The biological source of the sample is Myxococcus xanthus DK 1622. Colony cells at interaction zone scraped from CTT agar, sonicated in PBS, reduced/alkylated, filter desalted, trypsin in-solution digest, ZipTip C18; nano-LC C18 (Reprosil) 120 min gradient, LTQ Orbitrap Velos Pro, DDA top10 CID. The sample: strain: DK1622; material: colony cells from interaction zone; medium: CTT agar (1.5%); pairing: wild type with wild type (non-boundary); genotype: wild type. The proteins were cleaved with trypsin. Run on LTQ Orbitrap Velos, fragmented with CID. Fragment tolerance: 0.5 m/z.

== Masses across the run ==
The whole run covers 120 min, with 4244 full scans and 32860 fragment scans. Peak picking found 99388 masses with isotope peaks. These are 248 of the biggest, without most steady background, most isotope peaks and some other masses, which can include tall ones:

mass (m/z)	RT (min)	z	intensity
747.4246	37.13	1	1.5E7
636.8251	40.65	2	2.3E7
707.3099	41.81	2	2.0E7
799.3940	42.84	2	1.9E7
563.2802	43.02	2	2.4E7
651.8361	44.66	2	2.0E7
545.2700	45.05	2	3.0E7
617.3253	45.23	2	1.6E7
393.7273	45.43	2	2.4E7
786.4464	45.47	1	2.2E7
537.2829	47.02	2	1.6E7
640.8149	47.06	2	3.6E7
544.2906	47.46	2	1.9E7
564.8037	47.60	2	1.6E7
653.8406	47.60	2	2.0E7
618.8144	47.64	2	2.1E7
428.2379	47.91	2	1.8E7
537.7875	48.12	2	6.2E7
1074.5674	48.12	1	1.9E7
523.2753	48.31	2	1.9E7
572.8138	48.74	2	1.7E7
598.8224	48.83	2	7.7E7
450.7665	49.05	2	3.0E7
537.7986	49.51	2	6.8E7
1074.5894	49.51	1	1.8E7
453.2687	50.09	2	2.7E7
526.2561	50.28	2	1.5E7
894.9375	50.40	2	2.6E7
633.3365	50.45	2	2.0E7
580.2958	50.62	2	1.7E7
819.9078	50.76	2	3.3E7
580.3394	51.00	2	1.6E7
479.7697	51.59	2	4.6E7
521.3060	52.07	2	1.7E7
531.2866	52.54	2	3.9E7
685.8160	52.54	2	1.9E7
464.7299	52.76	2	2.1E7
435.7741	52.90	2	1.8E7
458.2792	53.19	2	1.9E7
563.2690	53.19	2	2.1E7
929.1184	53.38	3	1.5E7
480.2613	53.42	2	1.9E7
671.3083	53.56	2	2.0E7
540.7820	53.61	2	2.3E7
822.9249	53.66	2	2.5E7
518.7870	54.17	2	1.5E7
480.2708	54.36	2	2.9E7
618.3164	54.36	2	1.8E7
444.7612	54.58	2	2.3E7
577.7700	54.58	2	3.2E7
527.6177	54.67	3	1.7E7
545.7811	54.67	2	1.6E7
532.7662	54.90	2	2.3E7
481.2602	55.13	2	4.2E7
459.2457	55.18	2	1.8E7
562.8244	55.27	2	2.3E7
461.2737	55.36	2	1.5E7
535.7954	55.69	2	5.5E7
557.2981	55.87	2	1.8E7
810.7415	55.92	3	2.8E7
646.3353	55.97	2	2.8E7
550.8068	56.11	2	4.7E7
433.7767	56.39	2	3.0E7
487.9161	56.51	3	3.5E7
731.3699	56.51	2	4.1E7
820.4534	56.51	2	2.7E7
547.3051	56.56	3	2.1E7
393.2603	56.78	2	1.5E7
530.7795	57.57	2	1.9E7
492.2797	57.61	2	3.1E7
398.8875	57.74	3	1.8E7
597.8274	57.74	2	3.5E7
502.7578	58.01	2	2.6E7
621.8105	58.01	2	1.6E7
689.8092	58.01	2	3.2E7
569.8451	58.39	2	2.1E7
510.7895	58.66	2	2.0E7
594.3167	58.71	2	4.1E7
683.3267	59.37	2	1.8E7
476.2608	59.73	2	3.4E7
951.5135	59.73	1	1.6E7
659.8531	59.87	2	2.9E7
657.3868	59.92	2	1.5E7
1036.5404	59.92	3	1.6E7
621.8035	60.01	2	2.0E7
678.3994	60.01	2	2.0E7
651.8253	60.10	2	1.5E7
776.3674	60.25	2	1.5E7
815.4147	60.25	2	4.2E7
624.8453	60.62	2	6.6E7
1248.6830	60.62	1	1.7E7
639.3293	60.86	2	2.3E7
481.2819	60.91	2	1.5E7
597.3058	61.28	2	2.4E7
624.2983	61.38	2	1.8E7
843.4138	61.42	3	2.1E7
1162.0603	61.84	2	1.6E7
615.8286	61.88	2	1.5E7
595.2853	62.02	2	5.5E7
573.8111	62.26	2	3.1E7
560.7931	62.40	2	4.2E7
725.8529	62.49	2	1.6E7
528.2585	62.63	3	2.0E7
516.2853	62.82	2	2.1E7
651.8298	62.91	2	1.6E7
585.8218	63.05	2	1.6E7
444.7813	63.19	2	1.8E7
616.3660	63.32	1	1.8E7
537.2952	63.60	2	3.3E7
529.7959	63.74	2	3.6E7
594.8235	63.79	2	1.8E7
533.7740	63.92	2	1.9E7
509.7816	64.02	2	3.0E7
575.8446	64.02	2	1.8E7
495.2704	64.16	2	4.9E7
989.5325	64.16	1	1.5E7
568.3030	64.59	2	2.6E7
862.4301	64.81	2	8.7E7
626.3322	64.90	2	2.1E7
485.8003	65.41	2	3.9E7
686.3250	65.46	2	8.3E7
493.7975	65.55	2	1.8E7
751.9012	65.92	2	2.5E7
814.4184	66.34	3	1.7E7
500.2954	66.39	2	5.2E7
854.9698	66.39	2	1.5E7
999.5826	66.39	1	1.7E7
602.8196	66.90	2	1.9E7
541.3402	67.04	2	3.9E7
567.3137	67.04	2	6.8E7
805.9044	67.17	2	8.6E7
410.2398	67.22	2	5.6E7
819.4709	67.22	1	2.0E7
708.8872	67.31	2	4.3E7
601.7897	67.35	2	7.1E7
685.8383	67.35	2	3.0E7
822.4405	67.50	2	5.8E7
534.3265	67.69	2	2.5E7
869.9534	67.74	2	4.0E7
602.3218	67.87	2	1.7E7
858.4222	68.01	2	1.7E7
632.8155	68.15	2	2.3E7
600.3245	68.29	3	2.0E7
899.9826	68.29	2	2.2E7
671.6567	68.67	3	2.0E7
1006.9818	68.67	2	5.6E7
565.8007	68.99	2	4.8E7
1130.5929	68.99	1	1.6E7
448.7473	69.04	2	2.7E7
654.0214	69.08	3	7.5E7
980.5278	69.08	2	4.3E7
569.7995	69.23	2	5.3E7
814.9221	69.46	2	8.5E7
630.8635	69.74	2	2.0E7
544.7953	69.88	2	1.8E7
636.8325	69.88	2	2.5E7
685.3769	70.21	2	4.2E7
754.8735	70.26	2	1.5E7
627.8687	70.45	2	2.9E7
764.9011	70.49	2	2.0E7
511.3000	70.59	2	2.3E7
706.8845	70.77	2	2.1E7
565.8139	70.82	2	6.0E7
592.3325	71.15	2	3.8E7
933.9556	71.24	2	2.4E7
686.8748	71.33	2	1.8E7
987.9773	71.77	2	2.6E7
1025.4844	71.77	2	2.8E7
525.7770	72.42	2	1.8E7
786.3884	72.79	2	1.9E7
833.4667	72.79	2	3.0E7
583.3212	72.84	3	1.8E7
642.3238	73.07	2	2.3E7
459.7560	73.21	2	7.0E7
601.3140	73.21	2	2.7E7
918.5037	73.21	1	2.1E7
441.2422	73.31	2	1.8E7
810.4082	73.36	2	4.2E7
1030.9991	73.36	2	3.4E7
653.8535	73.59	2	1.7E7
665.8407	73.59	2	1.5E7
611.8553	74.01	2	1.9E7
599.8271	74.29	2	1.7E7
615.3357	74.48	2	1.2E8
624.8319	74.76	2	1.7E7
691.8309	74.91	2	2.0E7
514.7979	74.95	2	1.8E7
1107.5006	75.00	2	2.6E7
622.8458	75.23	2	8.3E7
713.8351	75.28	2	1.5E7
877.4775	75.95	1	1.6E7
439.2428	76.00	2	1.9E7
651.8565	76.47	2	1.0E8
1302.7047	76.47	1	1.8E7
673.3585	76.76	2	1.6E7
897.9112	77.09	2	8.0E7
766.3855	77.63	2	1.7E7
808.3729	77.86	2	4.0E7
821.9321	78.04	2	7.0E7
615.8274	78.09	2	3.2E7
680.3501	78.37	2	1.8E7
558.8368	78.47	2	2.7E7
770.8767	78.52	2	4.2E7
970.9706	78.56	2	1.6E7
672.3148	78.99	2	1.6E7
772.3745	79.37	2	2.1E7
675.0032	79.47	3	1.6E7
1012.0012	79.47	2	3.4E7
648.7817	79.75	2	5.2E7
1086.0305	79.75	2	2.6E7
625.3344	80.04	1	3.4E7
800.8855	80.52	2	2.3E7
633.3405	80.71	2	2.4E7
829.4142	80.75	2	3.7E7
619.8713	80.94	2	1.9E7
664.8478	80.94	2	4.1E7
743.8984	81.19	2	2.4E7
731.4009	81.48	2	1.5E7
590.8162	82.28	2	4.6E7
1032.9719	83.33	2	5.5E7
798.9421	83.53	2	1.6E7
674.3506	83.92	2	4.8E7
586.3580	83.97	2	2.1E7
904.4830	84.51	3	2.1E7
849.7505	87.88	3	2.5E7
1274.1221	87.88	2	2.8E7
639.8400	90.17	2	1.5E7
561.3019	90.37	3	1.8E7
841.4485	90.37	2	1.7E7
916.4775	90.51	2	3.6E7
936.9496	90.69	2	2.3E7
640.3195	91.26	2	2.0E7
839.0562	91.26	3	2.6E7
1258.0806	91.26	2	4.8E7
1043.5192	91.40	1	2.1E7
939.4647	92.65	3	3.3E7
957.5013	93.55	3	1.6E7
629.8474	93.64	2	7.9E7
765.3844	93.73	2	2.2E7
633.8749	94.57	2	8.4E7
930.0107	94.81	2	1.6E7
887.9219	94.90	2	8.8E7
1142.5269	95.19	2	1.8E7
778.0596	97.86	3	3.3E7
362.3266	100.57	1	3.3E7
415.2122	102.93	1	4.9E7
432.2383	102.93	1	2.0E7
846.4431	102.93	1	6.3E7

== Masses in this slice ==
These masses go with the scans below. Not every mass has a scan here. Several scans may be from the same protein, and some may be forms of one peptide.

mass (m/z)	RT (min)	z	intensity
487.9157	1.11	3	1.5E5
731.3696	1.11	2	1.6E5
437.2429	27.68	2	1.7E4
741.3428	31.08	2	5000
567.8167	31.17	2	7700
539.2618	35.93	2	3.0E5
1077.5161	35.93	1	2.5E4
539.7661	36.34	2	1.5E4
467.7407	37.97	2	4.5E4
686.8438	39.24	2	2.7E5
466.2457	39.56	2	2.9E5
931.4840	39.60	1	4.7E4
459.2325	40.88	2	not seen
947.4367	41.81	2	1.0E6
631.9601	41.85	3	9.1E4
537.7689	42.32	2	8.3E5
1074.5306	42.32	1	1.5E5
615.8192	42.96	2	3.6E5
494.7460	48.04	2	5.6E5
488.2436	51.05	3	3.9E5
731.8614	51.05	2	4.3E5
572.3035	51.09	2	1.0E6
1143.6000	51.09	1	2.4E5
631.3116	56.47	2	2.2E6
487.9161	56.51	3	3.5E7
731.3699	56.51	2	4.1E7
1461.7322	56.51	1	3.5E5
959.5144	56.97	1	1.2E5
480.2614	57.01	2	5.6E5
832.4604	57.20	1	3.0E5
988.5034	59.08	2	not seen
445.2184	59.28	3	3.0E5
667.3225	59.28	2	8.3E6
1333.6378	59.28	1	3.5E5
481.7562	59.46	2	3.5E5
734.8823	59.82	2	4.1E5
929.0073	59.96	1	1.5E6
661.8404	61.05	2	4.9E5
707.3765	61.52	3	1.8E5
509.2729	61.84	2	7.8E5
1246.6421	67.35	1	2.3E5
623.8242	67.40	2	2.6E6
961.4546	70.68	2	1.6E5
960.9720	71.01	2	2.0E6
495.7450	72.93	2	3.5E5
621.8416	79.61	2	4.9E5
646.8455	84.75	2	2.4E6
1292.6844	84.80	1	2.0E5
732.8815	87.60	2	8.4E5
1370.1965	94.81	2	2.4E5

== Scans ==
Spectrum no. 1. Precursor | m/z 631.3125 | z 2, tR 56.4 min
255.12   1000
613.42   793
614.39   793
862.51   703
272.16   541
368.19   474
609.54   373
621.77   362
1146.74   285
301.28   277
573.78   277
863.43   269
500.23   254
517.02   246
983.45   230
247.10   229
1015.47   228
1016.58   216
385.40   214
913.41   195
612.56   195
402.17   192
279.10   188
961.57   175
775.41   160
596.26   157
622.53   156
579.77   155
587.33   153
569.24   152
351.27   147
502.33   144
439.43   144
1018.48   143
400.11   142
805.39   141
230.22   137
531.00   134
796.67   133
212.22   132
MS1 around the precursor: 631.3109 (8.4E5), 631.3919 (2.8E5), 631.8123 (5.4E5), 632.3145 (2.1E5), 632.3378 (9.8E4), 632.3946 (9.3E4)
Top hit: NDAVSYINTHK
Assignment confidence: 99%
Runners-up: n/a
Source protein: Acyl carrier protein (acpP, Q1D342)
Identified fragments:
b2-H2O 212.22
b2 230.22
b3 301.28
y3 385.40
b4 400.11
y9^2 517.02
y5 612.56
y6 775.41
y7 862.51
y7+i 863.43
y8 961.57

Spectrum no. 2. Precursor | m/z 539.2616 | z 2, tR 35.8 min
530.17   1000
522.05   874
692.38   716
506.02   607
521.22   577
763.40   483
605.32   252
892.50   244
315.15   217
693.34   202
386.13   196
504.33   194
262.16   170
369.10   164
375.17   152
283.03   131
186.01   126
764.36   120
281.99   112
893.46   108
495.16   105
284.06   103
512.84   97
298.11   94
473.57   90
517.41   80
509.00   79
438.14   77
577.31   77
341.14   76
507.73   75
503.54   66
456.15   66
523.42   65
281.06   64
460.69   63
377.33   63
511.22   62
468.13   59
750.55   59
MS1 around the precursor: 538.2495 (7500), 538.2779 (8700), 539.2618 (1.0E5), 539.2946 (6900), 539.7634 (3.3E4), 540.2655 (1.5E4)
Top hit: ANEASTELSR
Assignment confidence: 99%
Runners-up: n/a
Source protein: Phasin family protein (MXAN_3079, Q1D7U1)
Identified fragments:
b2 186.01
y2 262.16
b3-NH3 298.11
b3 315.15
b4-NH3 369.10
y3 375.17
b4 386.13
b5-NH3 456.15
y4 504.33
precursor-H2O^2 530.17
y5 605.32
y6 692.38
y6+i 693.34
y7 763.40
y7+i 764.36
y8 892.50
y8+i 893.46

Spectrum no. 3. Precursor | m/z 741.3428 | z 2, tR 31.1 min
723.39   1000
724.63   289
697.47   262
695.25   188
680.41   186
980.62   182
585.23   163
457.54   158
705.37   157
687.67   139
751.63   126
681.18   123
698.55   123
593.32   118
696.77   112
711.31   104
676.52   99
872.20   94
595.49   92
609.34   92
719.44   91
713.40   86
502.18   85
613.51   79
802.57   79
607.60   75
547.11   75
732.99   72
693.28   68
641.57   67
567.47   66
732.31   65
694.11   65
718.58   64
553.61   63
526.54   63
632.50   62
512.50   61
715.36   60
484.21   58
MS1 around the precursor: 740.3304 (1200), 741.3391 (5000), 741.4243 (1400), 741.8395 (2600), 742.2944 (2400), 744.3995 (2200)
Top hit: AEATETQASETSTR
Assignment confidence: 90%
Runners-up: n/a
Source protein: Small ribosomal subunit protein uS17 (rpsQ, Q1D766)
Identified fragments:
b5-H2O 484.21
b5 502.18
b6-H2O 585.23
y5 593.32
y12^2 641.57
y6 680.41
b7-H2O 713.40
y7 751.63
b8 802.57
y9 980.62

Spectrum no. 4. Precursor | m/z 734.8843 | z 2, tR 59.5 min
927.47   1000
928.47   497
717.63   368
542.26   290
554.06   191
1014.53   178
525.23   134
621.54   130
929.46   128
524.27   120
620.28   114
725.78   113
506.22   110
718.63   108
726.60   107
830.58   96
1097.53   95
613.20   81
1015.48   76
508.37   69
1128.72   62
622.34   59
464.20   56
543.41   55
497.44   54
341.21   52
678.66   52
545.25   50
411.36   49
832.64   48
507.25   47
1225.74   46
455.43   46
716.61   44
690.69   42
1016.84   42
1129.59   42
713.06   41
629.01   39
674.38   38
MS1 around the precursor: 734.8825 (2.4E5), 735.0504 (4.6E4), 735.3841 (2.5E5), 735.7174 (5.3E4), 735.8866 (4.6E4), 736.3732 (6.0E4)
Top hit: ILNNSPPLNMEAR
Assignment confidence: 99%
Runners-up: n/a
Source protein: Oxidoreductase, short chain dehydrogenase/reductase family (MXAN_7310, Q1CW00)
Identified fragments:
b3 341.21
y8^2 464.20
y4 506.22
y4+i 507.25
b5-H2O 524.27
b5-NH3 525.23
b5 542.26
b5+i 543.41
y5 620.28
precursor-H2O^2 725.78
y7 830.58
y8 927.47
y8+i 928.47
y9 1014.53
y9+i 1015.48

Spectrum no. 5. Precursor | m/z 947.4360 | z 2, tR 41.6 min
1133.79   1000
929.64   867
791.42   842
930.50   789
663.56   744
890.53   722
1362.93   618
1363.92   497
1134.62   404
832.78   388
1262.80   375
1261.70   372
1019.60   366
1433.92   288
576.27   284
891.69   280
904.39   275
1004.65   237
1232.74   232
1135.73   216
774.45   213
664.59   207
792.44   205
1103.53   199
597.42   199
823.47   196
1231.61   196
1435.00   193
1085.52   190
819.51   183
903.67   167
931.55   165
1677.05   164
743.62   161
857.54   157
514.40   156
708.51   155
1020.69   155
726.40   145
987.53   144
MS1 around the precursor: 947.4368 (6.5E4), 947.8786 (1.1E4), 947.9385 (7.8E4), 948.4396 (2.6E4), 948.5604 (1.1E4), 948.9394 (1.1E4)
Top hit: TETEATQNEVQSSEAAAK
Assignment confidence: 99%
Runners-up: n/a
Source protein: Phasin family protein (MXAN_3079, Q1D7U1)
Identified fragments:
b5-H2O 514.40
y6 576.27
y7 663.56
y7+i 664.59
y14-H2O^2 708.51
b7-H2O 743.62
y8-NH3 774.45
y8 791.42
y8+i 792.44
y16-H2O^2 823.47
y16^2 832.78
b8-H2O 857.54
y9 890.53
y9+i 891.69
b9-NH3 987.53
b9 1004.65
y10 1019.60
y10+i 1020.69
b10-H2O 1085.52
b10 1103.53
y11 1133.79
y11+i 1134.62
b11 1231.61
y12 1261.70
y13 1362.93
y13+i 1363.92
y14 1433.92
y14+i 1435.00
b16 1677.05

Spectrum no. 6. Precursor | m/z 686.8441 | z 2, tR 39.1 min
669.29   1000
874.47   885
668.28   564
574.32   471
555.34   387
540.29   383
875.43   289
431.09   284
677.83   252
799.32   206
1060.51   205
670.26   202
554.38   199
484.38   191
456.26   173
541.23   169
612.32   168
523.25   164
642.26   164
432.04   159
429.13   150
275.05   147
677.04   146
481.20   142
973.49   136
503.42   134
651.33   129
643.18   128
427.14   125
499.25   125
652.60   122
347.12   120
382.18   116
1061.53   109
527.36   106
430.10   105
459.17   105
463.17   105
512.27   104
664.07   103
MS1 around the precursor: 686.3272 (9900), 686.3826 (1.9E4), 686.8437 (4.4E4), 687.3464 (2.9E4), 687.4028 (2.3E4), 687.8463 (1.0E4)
Top hit: PGSASVGQDAGVATR
Assignment confidence: 90%
Runners-up: n/a
Source protein: 4-hydroxy-tetrahydrodipicolinate reductase (dapB, Q1CZV9)
Identified fragments:
y3 347.12
b5-H2O 382.18
b6-H2O 481.20
b6 499.25
y5 503.42
y6 574.32
precursor-H2O^2 677.83
b9 799.32
y9 874.47
y9+i 875.43
y10 973.49
y11 1060.51
y11+i 1061.53

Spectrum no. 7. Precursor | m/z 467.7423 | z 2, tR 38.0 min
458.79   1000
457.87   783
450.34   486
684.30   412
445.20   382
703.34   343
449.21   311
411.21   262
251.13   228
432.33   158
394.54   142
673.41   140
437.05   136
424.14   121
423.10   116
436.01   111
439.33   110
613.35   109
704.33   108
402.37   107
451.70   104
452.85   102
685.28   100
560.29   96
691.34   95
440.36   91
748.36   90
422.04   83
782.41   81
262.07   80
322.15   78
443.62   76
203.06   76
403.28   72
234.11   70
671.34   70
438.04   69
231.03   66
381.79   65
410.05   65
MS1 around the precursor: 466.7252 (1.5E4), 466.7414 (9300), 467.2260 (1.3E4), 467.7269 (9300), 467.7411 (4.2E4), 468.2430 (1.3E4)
Top hit: TC[+57.0215]LGTQVR
Assignment confidence: 40%
Runners-up: anything else (prob. 60%)
Identified fragments:
a2 234.11
b2 262.07
y3 402.37
b4 432.33
precursor-H2O^2 458.79
y5 560.29
y6 673.41

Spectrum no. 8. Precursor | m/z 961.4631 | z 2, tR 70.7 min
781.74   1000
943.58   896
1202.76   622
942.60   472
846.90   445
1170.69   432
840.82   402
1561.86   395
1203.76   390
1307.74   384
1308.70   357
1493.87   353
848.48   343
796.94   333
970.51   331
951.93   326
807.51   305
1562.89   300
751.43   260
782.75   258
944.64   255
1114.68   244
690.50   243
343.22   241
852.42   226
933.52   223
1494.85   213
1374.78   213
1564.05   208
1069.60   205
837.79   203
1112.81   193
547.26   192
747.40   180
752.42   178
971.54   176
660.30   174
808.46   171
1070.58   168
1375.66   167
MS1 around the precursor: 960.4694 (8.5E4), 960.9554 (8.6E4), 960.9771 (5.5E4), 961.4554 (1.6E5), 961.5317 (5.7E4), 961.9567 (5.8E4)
Top hit: GGDVVGEHTVYFLGEGER isolated at M+1
Assignment confidence: 99%
Runners-up: n/a
Source protein: 4-hydroxy-tetrahydrodipicolinate reductase (dapB, Q1CZV9)
Identified fragments:
y3-H2O 343.22
y5 547.26
y6 660.30
y13^2 747.40
b8 751.43
y14^2 796.94
y7 807.51
y7+i 808.46
y15^2 846.90
b9 852.42
b10-H2O 933.52
precursor-H2O^2 951.93
y8 970.51
y8+i 971.54
y9 1069.60
y9+i 1070.58
b11 1114.68
y10 1170.69
y11 1307.74
y11+i 1308.70
b13 1374.78
b13+i 1375.66
y13 1493.87
y13+i 1494.85

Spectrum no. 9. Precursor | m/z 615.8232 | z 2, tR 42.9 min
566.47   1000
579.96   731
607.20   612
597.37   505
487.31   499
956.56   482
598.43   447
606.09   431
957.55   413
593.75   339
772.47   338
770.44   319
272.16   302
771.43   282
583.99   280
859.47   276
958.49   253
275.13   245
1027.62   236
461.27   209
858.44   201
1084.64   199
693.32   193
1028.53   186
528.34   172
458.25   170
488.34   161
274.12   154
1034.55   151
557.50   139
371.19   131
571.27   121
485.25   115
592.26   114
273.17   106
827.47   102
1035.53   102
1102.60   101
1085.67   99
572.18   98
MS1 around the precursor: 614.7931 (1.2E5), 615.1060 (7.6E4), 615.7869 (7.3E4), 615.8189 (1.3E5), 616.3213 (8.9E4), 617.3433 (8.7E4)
Top hit: RIEELEGEAGK
Assignment confidence: 99%
Runners-up: n/a
Source protein: Phasin family protein (MXAN_3079, Q1D7U1)
Identified fragments:
y3 275.13
a3 371.19
y5 461.27
b4 528.34
precursor-H2O^2 607.20
b6 770.44
b7 827.47
b8 956.56
b9 1027.62
b9+i 1028.53
b10 1084.64
b10+i 1085.67

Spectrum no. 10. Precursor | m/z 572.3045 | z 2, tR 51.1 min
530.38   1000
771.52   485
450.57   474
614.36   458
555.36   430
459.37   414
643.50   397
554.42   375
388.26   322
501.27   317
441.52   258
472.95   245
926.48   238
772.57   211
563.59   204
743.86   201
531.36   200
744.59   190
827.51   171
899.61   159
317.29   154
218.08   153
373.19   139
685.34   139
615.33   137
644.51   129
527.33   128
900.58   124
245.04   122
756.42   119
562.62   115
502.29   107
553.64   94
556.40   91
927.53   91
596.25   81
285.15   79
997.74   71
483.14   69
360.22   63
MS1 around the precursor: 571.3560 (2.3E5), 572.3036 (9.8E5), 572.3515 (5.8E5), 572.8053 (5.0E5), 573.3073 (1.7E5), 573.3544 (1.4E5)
Top hit: DEQQIAAAVAK
Assignment confidence: 99%
Runners-up: n/a
Source protein: Oxidoreductase, short chain dehydrogenase/reductase family (MXAN_7310, Q1CW00)
Identified fragments:
y2 218.08
b2 245.04
y3 317.29
b3 373.19
y4 388.26
y9^2 450.57
y5 459.37
b4-H2O 483.14
b4 501.27
b4+i 502.29
y6 530.38
y6+i 531.36
precursor-H2O^2 563.59
b5-H2O 596.25
b5 614.36
b5+i 615.33
y7 643.50
y7+i 644.51
b6 685.34
b7 756.42
y8 771.52
y8+i 772.57
b8 827.51
y9 899.61
b9 926.48
b9+i 927.53
b10 997.74

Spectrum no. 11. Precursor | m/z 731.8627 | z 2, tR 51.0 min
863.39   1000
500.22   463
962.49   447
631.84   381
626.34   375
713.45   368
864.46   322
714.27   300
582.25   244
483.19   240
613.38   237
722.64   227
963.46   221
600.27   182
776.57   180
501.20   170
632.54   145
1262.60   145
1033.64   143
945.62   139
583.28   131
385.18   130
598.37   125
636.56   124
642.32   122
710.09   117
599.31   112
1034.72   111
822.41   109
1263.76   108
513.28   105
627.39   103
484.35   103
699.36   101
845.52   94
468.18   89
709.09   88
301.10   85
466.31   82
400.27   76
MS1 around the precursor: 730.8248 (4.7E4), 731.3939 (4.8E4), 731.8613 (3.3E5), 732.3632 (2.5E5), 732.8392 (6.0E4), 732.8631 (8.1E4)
Top hit: TVNDAVSYIN[+0.9840]THK
Assignment confidence: 90%
Runners-up: n/a
Source protein: Acyl carrier protein (acpP, Q1D342)
Identified fragments:
y3 385.18
b5-H2O or y4-NH3 483.19
y4 500.22
b5 501.20
b6-H2O 582.25
b6 600.27
y5 613.38
y11^2 631.84
precursor-H2O^2 722.64
a8 822.41
y7 863.39
y7+i 864.46
y8 962.49
y9 1033.64
y9+i 1034.72
y11 1262.60
y11+i 1263.76

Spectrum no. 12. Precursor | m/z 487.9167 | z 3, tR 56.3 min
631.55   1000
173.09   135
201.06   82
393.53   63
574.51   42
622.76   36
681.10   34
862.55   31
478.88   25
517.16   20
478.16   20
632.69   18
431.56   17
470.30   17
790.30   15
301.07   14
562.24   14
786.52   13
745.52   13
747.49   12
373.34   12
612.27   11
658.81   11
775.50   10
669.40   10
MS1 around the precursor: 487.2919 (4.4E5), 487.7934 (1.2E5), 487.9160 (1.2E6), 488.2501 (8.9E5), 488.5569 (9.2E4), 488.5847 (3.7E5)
Top hit: TVNDAVSYINTHK
Assignment confidence: 99%
Runners-up: n/a
Source protein: Acyl carrier protein (acpP, Q1D342)
Identified fragments:
a2 173.09
b2 201.06
y10^2 574.51
y11^2 631.55
y12^2 681.10
y7 862.55

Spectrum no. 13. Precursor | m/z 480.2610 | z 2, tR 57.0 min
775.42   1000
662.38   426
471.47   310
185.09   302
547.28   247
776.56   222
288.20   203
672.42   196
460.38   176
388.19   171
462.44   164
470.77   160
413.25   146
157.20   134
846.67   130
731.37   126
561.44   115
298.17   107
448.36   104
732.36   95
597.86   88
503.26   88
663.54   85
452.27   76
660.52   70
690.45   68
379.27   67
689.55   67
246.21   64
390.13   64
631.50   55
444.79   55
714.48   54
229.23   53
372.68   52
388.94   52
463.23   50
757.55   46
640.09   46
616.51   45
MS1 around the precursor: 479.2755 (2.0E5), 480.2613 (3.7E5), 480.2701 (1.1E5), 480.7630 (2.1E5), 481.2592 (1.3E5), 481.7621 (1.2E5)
Top hit: LALDSGDLR
Assignment confidence: 99%
Runners-up: n/a
Source protein: 4-hydroxy-tetrahydrodipicolinate reductase (dapB, Q1CZV9)
Identified fragments:
a2 or y1-H2O 157.20
b2 185.09
y2 288.20
b3 298.17
y7-H2O^2 379.27
y7^2 388.19
b4 413.25
y4 460.38
precursor-H2O^2 471.47
y5 547.28
y6 662.38
y6+i 663.54
b7 672.42
y7 775.42
y7+i 776.56
y8 846.67

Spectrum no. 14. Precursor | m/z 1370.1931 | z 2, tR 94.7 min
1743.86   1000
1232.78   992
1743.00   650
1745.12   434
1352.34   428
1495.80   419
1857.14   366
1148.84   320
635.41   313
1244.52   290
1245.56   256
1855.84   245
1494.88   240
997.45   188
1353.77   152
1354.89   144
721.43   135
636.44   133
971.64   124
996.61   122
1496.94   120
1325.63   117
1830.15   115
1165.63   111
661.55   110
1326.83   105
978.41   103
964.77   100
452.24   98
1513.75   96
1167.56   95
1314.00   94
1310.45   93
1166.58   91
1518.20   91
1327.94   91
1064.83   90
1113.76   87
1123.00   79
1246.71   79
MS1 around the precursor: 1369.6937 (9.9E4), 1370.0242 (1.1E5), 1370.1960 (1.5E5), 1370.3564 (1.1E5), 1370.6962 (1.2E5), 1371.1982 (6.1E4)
Top hit: FQPAPADGVLPEGFFTTTN[+0.9840]LPTYVR
Assignment confidence: 80%
Runners-up: anything else (prob. 20%)
Source protein: LOR/SDH bifunctional enzyme conserved domain-containing protein (MXAN_0421, Q1DF81), if the peptide is right
Identified fragments:
y5 635.41
y5+i 636.44
y8 964.77
b10-H2O or y17^2 978.41
b10 996.61
y19^2 1064.83
y21^2 1148.84
y23^2 1232.78
y11 1314.00
y15 1743.86
y16 1857.14

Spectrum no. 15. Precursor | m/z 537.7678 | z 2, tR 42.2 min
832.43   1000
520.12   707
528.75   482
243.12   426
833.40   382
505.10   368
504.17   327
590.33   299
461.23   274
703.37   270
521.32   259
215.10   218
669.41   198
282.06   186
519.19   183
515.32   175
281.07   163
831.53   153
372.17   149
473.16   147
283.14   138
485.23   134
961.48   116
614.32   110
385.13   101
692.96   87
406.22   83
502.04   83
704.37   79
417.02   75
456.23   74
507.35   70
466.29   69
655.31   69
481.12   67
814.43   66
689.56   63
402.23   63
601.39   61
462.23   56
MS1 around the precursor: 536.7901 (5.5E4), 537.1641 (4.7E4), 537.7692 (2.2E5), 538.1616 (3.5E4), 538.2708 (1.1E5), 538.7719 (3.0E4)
Against scan 9, this peptide measures about 156.11 Da lighter. Recurring here: that scan's y5. Moved by the same mass: that scan's b4 to 372.17 (b3 here), b6 to 614.32 (b5 here).
Top hit: IEELEGEAGK
Assignment confidence: 99%
Runners-up: n/a
Source protein: Phasin family protein (MXAN_3079, Q1D7U1)
Identified fragments:
a2 215.10
b2 243.12
b3 372.17
y5 461.23
y5+i 462.23
y9^2 481.12
b4 485.23
precursor-H2O^2 528.75
y6 590.33
b5 614.32
y7 703.37
y7+i 704.37
y8-H2O 814.43
y8 832.43
y8+i 833.40
y9 961.48

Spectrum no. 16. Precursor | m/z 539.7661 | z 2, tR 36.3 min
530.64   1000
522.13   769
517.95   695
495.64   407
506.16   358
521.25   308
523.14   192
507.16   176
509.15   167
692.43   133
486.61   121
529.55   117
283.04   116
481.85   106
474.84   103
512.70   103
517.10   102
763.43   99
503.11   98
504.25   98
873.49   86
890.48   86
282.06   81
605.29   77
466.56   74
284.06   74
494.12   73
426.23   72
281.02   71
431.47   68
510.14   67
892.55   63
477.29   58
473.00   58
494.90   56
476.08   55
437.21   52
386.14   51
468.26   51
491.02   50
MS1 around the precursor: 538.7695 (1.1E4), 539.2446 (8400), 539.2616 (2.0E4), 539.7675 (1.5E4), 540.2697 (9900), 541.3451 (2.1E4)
Top hit: ANEASTELSR isolated at M+1
Assignment confidence: 75%
Runners-up: anything else (prob. 25%)
Source protein: Phasin family protein (MXAN_3079, Q1D7U1), if the peptide is right
Identified fragments:
b4 386.14
b5 473.00
precursor-H2O^2 530.64
y5 605.29
y6 692.43
y7 763.43
y8 892.55

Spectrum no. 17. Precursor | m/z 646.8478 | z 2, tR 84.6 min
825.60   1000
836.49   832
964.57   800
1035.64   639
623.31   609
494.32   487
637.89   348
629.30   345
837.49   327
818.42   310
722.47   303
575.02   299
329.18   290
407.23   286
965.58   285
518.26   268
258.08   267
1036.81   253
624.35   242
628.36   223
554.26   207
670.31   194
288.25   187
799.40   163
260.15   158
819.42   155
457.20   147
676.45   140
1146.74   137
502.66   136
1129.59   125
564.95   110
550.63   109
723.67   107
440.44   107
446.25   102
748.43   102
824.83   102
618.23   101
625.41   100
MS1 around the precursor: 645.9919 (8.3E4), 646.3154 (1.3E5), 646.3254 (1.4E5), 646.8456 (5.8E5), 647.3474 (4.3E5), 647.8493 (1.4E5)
Top hit: SGLAQNVESFLK
Assignment confidence: 99%
Runners-up: n/a
Source protein: Phasin family protein (MXAN_3079, Q1D7U1)
Identified fragments:
b3 258.08
y2 260.15
b4 329.18
y3 407.23
b5 457.20
y4 494.32
y9^2 518.26
b6-NH3 554.26
y10^2 575.02
y5 623.31
y5+i 624.35
precursor-H2O^2 637.89
b7 670.31
y6 722.47
y6+i 723.67
b8 799.40
y7 836.49
y7+i 837.49
y8 964.57
y8+i 965.58
y9 1035.64
y9+i 1036.81
b11-NH3 1129.59

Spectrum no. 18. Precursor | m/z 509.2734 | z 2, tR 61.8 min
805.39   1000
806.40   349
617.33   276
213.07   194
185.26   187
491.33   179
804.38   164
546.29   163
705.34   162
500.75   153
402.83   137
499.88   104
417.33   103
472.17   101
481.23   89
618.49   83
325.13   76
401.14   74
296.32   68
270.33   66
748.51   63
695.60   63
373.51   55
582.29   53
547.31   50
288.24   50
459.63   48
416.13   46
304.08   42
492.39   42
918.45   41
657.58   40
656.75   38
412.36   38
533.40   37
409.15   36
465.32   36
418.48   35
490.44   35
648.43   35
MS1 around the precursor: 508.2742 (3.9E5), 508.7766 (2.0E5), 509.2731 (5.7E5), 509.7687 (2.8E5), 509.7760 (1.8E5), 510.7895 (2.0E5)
Top hit: VLGMAEELR
Assignment confidence: 99%
Runners-up: n/a
Source protein: Oxidoreductase, short chain dehydrogenase/reductase family (MXAN_7310, Q1CW00)
Identified fragments:
a2 185.26
b2 213.07
y2 288.24
b4 401.14
y3 417.33
y3+i 418.48
b5 472.17
y4 546.29
y4+i 547.31
y5 617.33
y5+i 618.49
y6 748.51
y7 805.39
y7+i 806.40
y8 918.45

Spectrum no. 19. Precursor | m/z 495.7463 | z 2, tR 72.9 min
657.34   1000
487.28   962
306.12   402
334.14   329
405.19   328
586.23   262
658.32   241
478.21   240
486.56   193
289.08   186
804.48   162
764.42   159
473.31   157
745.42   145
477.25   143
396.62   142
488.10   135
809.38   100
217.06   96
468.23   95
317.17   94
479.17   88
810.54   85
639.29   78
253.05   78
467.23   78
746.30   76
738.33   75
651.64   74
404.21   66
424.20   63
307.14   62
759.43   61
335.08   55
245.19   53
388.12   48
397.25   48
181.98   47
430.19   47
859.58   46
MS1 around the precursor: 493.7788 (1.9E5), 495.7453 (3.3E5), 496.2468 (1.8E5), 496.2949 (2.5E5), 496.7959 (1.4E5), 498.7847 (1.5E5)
Top hit: WFAPHVAY
Assignment confidence: 99%
Runners-up: n/a
Source protein: Oxidoreductase, short chain dehydrogenase/reductase family (MXAN_7310, Q1CW00)
Identified fragments:
y1 181.98
y4^2 245.19
y2 253.05
a2 306.12
b2 334.14
b3-NH3 388.12
b3 405.19
precursor-H2O^2 486.56
y5 586.23
b5 639.29
y6 657.34
y6+i 658.32
b6 738.33
y7 804.48
b7 809.38

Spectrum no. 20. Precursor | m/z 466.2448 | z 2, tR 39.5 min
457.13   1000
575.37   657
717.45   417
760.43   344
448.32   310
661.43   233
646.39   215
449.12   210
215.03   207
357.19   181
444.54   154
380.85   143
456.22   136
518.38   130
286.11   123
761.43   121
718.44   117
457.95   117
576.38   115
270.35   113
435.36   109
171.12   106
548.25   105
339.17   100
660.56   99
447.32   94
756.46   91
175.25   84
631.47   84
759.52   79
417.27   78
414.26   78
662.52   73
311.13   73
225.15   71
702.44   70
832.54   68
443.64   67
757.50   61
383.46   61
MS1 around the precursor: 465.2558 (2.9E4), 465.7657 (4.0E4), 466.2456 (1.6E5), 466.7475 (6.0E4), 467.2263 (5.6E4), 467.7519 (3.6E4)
Top hit: VDAAGTELR
Assignment confidence: 99%
Runners-up: n/a
Source protein: Phasin family protein (MXAN_3079, Q1D7U1)
Identified fragments:
y1 175.25
b2 215.03
b3 286.11
b4-H2O 339.17
b4 357.19
b5 414.26
y3 417.27
precursor-H2O^2 457.13
y4 518.38
y5 575.37
y5+i 576.38
y6 646.39
y7 717.45
y7+i 718.44
y8 832.54

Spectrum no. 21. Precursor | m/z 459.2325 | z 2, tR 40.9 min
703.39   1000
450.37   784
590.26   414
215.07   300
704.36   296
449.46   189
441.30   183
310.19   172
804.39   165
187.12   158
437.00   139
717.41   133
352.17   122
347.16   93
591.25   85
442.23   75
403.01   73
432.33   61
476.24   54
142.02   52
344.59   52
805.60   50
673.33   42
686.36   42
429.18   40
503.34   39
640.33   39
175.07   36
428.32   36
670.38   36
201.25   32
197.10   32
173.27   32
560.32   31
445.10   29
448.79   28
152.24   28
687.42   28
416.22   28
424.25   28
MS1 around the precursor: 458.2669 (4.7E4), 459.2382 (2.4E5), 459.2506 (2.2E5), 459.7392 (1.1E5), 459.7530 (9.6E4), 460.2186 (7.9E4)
Top hit: ITINEGDR
Assignment confidence: 90%
Runners-up: n/a
Source protein: Small ribosomal subunit protein uS17 (rpsQ, Q1D766)
Identified fragments:
y1 175.07
a2 187.12
b2-H2O 197.10
b2 215.07
b3-H2O 310.19
y3 347.16
y6^2 352.17
b4-H2O 424.25
b4 442.23
precursor-H2O^2 450.37
y4 476.24
y5 590.26
y5+i 591.25
y6-NH3 686.36
y6 703.39
y6+i 704.36
y7 804.39

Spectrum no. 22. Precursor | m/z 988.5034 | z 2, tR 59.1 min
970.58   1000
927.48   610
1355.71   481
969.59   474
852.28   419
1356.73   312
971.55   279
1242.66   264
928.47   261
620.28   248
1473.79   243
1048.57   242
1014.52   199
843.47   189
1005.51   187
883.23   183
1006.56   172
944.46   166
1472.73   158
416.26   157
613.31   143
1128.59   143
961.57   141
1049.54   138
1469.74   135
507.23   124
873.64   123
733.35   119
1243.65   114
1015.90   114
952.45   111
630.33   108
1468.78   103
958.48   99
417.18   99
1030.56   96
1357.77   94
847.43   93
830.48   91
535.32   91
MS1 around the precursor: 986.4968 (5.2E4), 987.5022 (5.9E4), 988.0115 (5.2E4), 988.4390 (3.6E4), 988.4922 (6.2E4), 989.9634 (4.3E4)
Top hit: ASNPHILNNSPPLNMEAR isolated at M+1
Assignment confidence: 99%
Runners-up: n/a
Source protein: Oxidoreductase, short chain dehydrogenase/reductase family (MXAN_7310, Q1CW00)
Identified fragments:
b5 507.23
y5 or b6 620.28
y6 or b7 733.35
y7 or b8-NH3 830.48
b8 847.43
y15^2 852.28
y8 927.48
y8+i 928.47
b9-NH3 944.46
y17^2 952.45
b9 961.57
y9 1014.52
b10-H2O 1030.56
b10 1048.57
b10+i 1049.54
y10 1128.59
y11 or b12 1242.66
y12 1355.71
y12+i 1356.73
y13 1468.78
b14 1469.74

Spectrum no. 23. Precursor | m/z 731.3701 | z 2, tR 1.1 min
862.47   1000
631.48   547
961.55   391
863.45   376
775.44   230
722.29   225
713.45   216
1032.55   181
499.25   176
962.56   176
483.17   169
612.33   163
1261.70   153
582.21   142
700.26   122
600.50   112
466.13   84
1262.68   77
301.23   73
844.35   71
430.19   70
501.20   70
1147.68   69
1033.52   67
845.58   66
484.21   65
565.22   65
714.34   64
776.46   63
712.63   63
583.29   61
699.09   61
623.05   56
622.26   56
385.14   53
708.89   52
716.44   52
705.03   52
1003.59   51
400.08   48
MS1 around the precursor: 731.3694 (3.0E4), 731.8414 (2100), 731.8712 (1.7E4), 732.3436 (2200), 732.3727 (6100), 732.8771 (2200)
Against scan 11, this peptide measures about 0.99 Da lighter. The peaks in common include scan 11's b5, b6, y3 and y11^2.
Top hit: TVNDAVSYINTHK
Assignment confidence: 99%
Runners-up: n/a
Source protein: Acyl carrier protein (acpP, Q1D342)
Identified fragments:
y3 385.14
b4 430.19
b5-H2O 483.17
y4 499.25
b5 501.20
b6-H2O 582.21
b6 600.50
y5 612.33
y11^2 631.48
precursor-H2O^2 722.29
y6 775.44
y6+i 776.46
y7 862.47
y7+i 863.45
y8 961.55
y8+i 962.56
y9 1032.55
y9+i 1033.52
y10 1147.68
y11 1261.70
y11+i 1262.68

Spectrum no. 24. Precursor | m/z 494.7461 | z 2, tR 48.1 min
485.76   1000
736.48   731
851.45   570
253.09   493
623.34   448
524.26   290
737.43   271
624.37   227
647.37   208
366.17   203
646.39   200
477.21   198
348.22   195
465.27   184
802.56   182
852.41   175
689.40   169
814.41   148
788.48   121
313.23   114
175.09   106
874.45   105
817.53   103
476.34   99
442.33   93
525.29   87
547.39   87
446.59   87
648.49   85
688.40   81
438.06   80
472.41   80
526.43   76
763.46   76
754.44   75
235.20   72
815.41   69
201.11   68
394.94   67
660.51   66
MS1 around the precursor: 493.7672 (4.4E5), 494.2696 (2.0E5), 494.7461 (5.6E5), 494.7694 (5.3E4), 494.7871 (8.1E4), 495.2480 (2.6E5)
Top hit: HDIVFSDR
Assignment confidence: 99%
Runners-up: n/a
Source protein: Aminotransferase, class II (MXAN_3748, Q1D5Z3)
Identified fragments:
y1 175.09
b2-H2O 235.20
b2 253.09
b3-H2O 348.22
b3 366.17
b4 465.27
precursor-H2O^2 485.76
y4 524.26
y4+i 525.29
y5 623.34
y5+i 624.37
y6 736.48
y6+i 737.43
b7 814.41
b7+i 815.41
y7 851.45
y7+i 852.41

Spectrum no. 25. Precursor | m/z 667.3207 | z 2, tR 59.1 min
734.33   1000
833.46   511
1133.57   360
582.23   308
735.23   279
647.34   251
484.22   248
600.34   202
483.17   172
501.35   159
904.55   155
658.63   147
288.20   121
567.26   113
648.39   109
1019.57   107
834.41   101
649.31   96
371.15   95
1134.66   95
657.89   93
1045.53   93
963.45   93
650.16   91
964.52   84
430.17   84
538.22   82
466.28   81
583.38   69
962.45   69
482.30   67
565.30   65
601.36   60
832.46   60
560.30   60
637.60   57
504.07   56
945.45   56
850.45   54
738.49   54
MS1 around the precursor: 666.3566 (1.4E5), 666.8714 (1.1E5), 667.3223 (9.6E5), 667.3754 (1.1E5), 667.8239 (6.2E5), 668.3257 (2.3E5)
Compared with scan 23, the neutral mass is about 128.10 Da lighter. Recurring here: scan 23's b4, b5 and b6. Shifted by that mass: that scan's y4 to 371.15 (y3 here), y6 to 647.34 (y5 here), y7 to 734.33 (y6 here), y8 to 833.46 (y7 here), y9 to 904.55 (y8 here).
Top hit: TVNDAVSYINTH
Assignment confidence: 99%
Runners-up: n/a
Source protein: Acyl carrier protein (acpP, Q1D342)
Identified fragments:
y3 371.15
b4 430.17
y4-H2O 466.28
b5-H2O 483.17
y4 or b5-NH3 484.22
b5 501.35
y10^2 567.26
b6-H2O 582.23
b6 600.34
b6+i 601.36
y5 647.34
y5+i 648.39
precursor-H2O^2 658.63
y6 734.33
y6+i 735.23
b8-H2O 832.46
y7 833.46
y7+i 834.41
b8 850.45
y8 904.55
b9-H2O 945.45
b9 963.45
y9 1019.57
y10 1133.57
y10+i 1134.66

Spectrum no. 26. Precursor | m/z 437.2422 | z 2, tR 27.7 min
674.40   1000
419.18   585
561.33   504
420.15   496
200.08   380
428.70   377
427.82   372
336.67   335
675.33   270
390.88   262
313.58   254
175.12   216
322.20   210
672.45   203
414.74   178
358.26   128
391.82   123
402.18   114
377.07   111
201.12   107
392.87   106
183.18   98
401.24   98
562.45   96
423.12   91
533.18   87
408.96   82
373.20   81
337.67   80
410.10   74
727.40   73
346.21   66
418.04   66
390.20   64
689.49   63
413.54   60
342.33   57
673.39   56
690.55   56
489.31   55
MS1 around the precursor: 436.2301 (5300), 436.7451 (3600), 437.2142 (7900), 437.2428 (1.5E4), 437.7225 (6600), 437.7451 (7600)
Top hit: AQISQAQK
Assignment confidence: 40%
Runners-up: AQLSQAQK (prob. 40%); anything else (prob. 20%)
Source protein: Phasin family protein (MXAN_3079, Q1D7U1), if the peptide is right
Identified fragments for the leading candidate:
b2-NH3 183.18
b2 200.08
y3 346.21
precursor-H2O^2 427.82
y5 561.33
y5+i 562.45
y6 674.40
y6+i 675.33
b7 727.40

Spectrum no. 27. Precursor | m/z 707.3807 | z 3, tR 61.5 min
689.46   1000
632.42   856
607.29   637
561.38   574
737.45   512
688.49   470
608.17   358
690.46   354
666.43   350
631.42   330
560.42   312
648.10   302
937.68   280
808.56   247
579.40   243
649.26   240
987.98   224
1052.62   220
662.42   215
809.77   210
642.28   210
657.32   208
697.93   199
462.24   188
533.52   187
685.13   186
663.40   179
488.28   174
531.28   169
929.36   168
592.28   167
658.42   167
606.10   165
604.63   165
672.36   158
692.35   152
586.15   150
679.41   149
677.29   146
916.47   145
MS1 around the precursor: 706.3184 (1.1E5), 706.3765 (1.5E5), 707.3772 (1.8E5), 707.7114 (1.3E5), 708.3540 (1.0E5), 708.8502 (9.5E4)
Top hit: MGTLVRPLEADEAASPHVVK
Assignment confidence: 99%
Runners-up: n/a
Source protein: 3-deoxy-manno-octulosonate cytidylyltransferase (kdsB, Q1DDB3)
Identified fragments:
y5-H2O 561.38
y5 579.40
b11^2 592.28
b12-H2O^2 648.10
y6 666.43
b13^2 692.35
y7 737.45
y8 808.56
y9 937.68
y10 1052.62

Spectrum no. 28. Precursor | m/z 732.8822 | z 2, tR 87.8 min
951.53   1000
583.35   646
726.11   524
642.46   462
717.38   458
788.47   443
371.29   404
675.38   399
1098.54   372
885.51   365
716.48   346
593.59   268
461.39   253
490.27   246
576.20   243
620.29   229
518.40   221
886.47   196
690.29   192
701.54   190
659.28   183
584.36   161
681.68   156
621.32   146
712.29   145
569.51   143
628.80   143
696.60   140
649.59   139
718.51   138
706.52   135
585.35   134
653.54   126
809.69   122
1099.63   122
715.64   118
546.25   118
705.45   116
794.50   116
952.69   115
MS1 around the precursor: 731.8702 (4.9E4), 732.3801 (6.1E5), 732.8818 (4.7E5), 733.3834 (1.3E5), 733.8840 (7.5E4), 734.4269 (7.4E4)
Top hit: unassigned

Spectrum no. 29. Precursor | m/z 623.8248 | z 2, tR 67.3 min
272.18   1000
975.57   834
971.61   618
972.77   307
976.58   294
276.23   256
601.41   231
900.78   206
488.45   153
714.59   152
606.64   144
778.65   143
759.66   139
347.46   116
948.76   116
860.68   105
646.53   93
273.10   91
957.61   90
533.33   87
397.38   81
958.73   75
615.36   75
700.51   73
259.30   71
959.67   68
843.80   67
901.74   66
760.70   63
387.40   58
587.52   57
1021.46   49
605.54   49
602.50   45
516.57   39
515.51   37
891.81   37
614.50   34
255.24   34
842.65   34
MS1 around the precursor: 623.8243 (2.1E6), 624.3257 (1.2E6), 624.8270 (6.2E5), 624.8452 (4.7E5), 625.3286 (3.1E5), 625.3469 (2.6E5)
Top hit: FQAGELLTDPR
Assignment confidence: 99%
Runners-up: n/a
Source protein: Phasin family protein (MXAN_3079, Q1D7U1)
Identified fragments:
y2-NH3 255.24
b2-NH3 259.30
y2 272.18
b2 276.23
b3 347.46
y4 488.45
b5-H2O 515.51
b5-NH3 516.57
b5 533.33
y5 601.41
y5+i 602.50
b6 646.53
y6 714.59
b7 759.66
b7+i 760.70
b8-H2O 842.65
b8 860.68
y8 900.78
y8+i 901.74
b9-H2O 957.61
y9 971.61
y9+i 972.77
b9 975.57
b9+i 976.58

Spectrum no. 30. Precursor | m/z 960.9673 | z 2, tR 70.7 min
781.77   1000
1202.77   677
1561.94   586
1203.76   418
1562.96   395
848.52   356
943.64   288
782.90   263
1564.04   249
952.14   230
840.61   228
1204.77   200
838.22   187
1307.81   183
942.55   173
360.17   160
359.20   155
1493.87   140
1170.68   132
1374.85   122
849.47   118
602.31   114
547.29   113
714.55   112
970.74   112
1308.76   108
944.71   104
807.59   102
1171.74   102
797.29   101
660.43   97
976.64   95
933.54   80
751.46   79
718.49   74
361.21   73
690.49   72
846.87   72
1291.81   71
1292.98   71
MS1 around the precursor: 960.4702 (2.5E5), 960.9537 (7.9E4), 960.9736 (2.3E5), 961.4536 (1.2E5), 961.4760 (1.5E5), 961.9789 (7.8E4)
Top hit: GGDVVGEHTVYFLGEGER
Assignment confidence: 90%
Runners-up: NMIPFDPEKPMTTSGVR isolated at M+1 (prob. 5%)
Source protein: 4-hydroxy-tetrahydrodipicolinate reductase (dapB, Q1CZV9)
Identified fragments for the leading candidate:
y5 547.29
y6 660.43
b8 751.46
y14^2 797.29
y7 807.59
y15^2 846.87
b10-H2O 933.54
precursor-H2O^2 952.14
y8 970.74
y10 1170.68
y10+i 1171.74
y11 1307.81
y11+i 1308.76
b13 1374.85
y13 1493.87

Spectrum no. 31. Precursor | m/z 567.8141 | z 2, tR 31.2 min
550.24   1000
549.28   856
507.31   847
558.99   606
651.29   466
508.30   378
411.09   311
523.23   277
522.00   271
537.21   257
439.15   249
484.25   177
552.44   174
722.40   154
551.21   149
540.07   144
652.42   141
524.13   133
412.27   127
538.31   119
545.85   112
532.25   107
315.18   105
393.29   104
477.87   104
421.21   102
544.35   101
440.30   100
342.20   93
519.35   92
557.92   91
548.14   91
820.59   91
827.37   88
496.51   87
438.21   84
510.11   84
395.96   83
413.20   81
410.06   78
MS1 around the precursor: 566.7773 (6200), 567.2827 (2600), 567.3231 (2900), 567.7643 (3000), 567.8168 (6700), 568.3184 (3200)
Top hit: AAAAQAPAPAPAK
Assignment confidence: 99%
Runners-up: n/a
Source protein: R3H domain-containing protein (MXAN_7508, Q1CVG2)
Identified fragments:
y3 315.18
b5 413.20
b6 484.25
y12^2 532.25
precursor-H2O^2 558.99
y7 651.29
y8 722.40

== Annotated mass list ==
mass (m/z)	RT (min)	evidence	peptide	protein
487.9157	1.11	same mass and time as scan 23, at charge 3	TVNDAVSYINTHK	acpP
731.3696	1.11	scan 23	TVNDAVSYINTHK	acpP
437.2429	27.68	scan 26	AQISQAQK (only a guess)	Phasin family protein (Q1D7U1), if the peptide is right
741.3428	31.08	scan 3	AEATETQASETSTR	rpsQ
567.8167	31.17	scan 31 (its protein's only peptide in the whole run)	AAAAQAPAPAPAK	R3H domain-containing protein (Q1CVG2) (rests on one peptide)
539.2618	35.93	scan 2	ANEASTELSR	Phasin family protein (Q1D7U1)
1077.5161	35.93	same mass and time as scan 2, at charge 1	ANEASTELSR	Phasin family protein (Q1D7U1)
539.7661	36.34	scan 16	ANEASTELSR isolated at M+1 (uncertain)	Phasin family protein (Q1D7U1), if the peptide is right
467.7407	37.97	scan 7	TC[+57.0215]LGTQVR (only a guess)	-
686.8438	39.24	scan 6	PGSASVGQDAGVATR	dapB
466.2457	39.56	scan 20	VDAAGTELR	Phasin family protein (Q1D7U1)
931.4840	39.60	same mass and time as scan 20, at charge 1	VDAAGTELR	Phasin family protein (Q1D7U1)
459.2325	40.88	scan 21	ITINEGDR	rpsQ
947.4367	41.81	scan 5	TETEATQNEVQSSEAAAK	Phasin family protein (Q1D7U1)
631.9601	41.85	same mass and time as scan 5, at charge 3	TETEATQNEVQSSEAAAK	Phasin family protein (Q1D7U1)
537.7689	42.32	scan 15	IEELEGEAGK	Phasin family protein (Q1D7U1)
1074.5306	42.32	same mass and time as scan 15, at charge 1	IEELEGEAGK	Phasin family protein (Q1D7U1)
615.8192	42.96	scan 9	RIEELEGEAGK	Phasin family protein (Q1D7U1)
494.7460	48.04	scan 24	HDIVFSDR	Aminotransferase, class II (Q1D5Z3)
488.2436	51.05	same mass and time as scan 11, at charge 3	TVNDAVSYIN[+0.9840]THK	acpP
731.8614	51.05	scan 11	TVNDAVSYIN[+0.9840]THK	acpP
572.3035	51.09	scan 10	DEQQIAAAVAK	Oxidoreductase, short chain dehydrogenase/reductase family (Q1CW00)
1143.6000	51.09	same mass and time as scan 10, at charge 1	DEQQIAAAVAK	Oxidoreductase, short chain dehydrogenase/reductase family (Q1CW00)
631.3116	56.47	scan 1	NDAVSYINTHK	acpP
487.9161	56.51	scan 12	TVNDAVSYINTHK	acpP
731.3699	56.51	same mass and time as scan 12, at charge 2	TVNDAVSYINTHK	acpP
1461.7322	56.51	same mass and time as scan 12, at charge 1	TVNDAVSYINTHK	acpP
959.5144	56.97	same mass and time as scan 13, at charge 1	LALDSGDLR	dapB
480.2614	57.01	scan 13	LALDSGDLR	dapB
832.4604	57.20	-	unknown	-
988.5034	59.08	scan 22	ASNPHILNNSPPLNMEAR isolated at M+1	Oxidoreductase, short chain dehydrogenase/reductase family (Q1CW00)
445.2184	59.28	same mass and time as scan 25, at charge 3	TVNDAVSYINTH	acpP
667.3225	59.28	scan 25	TVNDAVSYINTH	acpP
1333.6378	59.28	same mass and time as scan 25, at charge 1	TVNDAVSYINTH	acpP
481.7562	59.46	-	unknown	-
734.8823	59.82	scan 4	ILNNSPPLNMEAR	Oxidoreductase, short chain dehydrogenase/reductase family (Q1CW00)
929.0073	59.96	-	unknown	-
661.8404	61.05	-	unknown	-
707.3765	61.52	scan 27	MGTLVRPLEADEAASPHVVK	kdsB
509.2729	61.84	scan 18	VLGMAEELR	Oxidoreductase, short chain dehydrogenase/reductase family (Q1CW00)
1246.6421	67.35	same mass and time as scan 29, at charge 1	FQAGELLTDPR	Phasin family protein (Q1D7U1)
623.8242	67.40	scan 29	FQAGELLTDPR	Phasin family protein (Q1D7U1)
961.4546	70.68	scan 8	GGDVVGEHTVYFLGEGER isolated at M+1	dapB
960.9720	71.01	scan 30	GGDVVGEHTVYFLGEGER	dapB
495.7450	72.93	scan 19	WFAPHVAY	Oxidoreductase, short chain dehydrogenase/reductase family (Q1CW00)
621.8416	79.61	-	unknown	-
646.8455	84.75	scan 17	SGLAQNVESFLK	Phasin family protein (Q1D7U1)
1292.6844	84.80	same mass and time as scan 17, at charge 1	SGLAQNVESFLK	Phasin family protein (Q1D7U1)
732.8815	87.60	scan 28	unknown	-
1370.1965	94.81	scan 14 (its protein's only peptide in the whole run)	FQPAPADGVLPEGFFTTTN[+0.9840]LPTYVR (uncertain)	LOR/SDH bifunctional enzyme conserved domain-containing protein (Q1DF81), if the peptide is right (rests on one peptide)

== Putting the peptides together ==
- Scans 1, 11, 12, 23 and 25: 3 peptides of Acyl carrier protein (acpP, Q1D342). These scans cover residues 67-79 of its 80 residues.
- Scans 2, 5, 9, 15, 17, 20 and 29: 7 peptides of Phasin family protein (MXAN_3079, Q1D7U1). These scans cover residues 15-44, 53-63, 86-96, 104-113 and 115-123 of its 184 residues. Scans 16 and 26 may belong here too.
- Scans 3 and 21: 2 peptides of Small ribosomal subunit protein uS17 (rpsQ, Q1D766). These scans cover residues 6-19 and 74-81 of its 108 residues.
- Scans 4, 10, 18, 19 and 22: 5 peptides of Oxidoreductase, short chain dehydrogenase/reductase family (MXAN_7310, Q1CW00). These scans cover residues 73-83, 139-164 and 175-183 of its 273 residues.
- Scans 6, 8, 13 and 30: 3 peptides of 4-hydroxy-tetrahydrodipicolinate reductase (dapB, Q1CZV9). These scans cover residues 20-28, 36-50 and 210-227 of its 271 residues.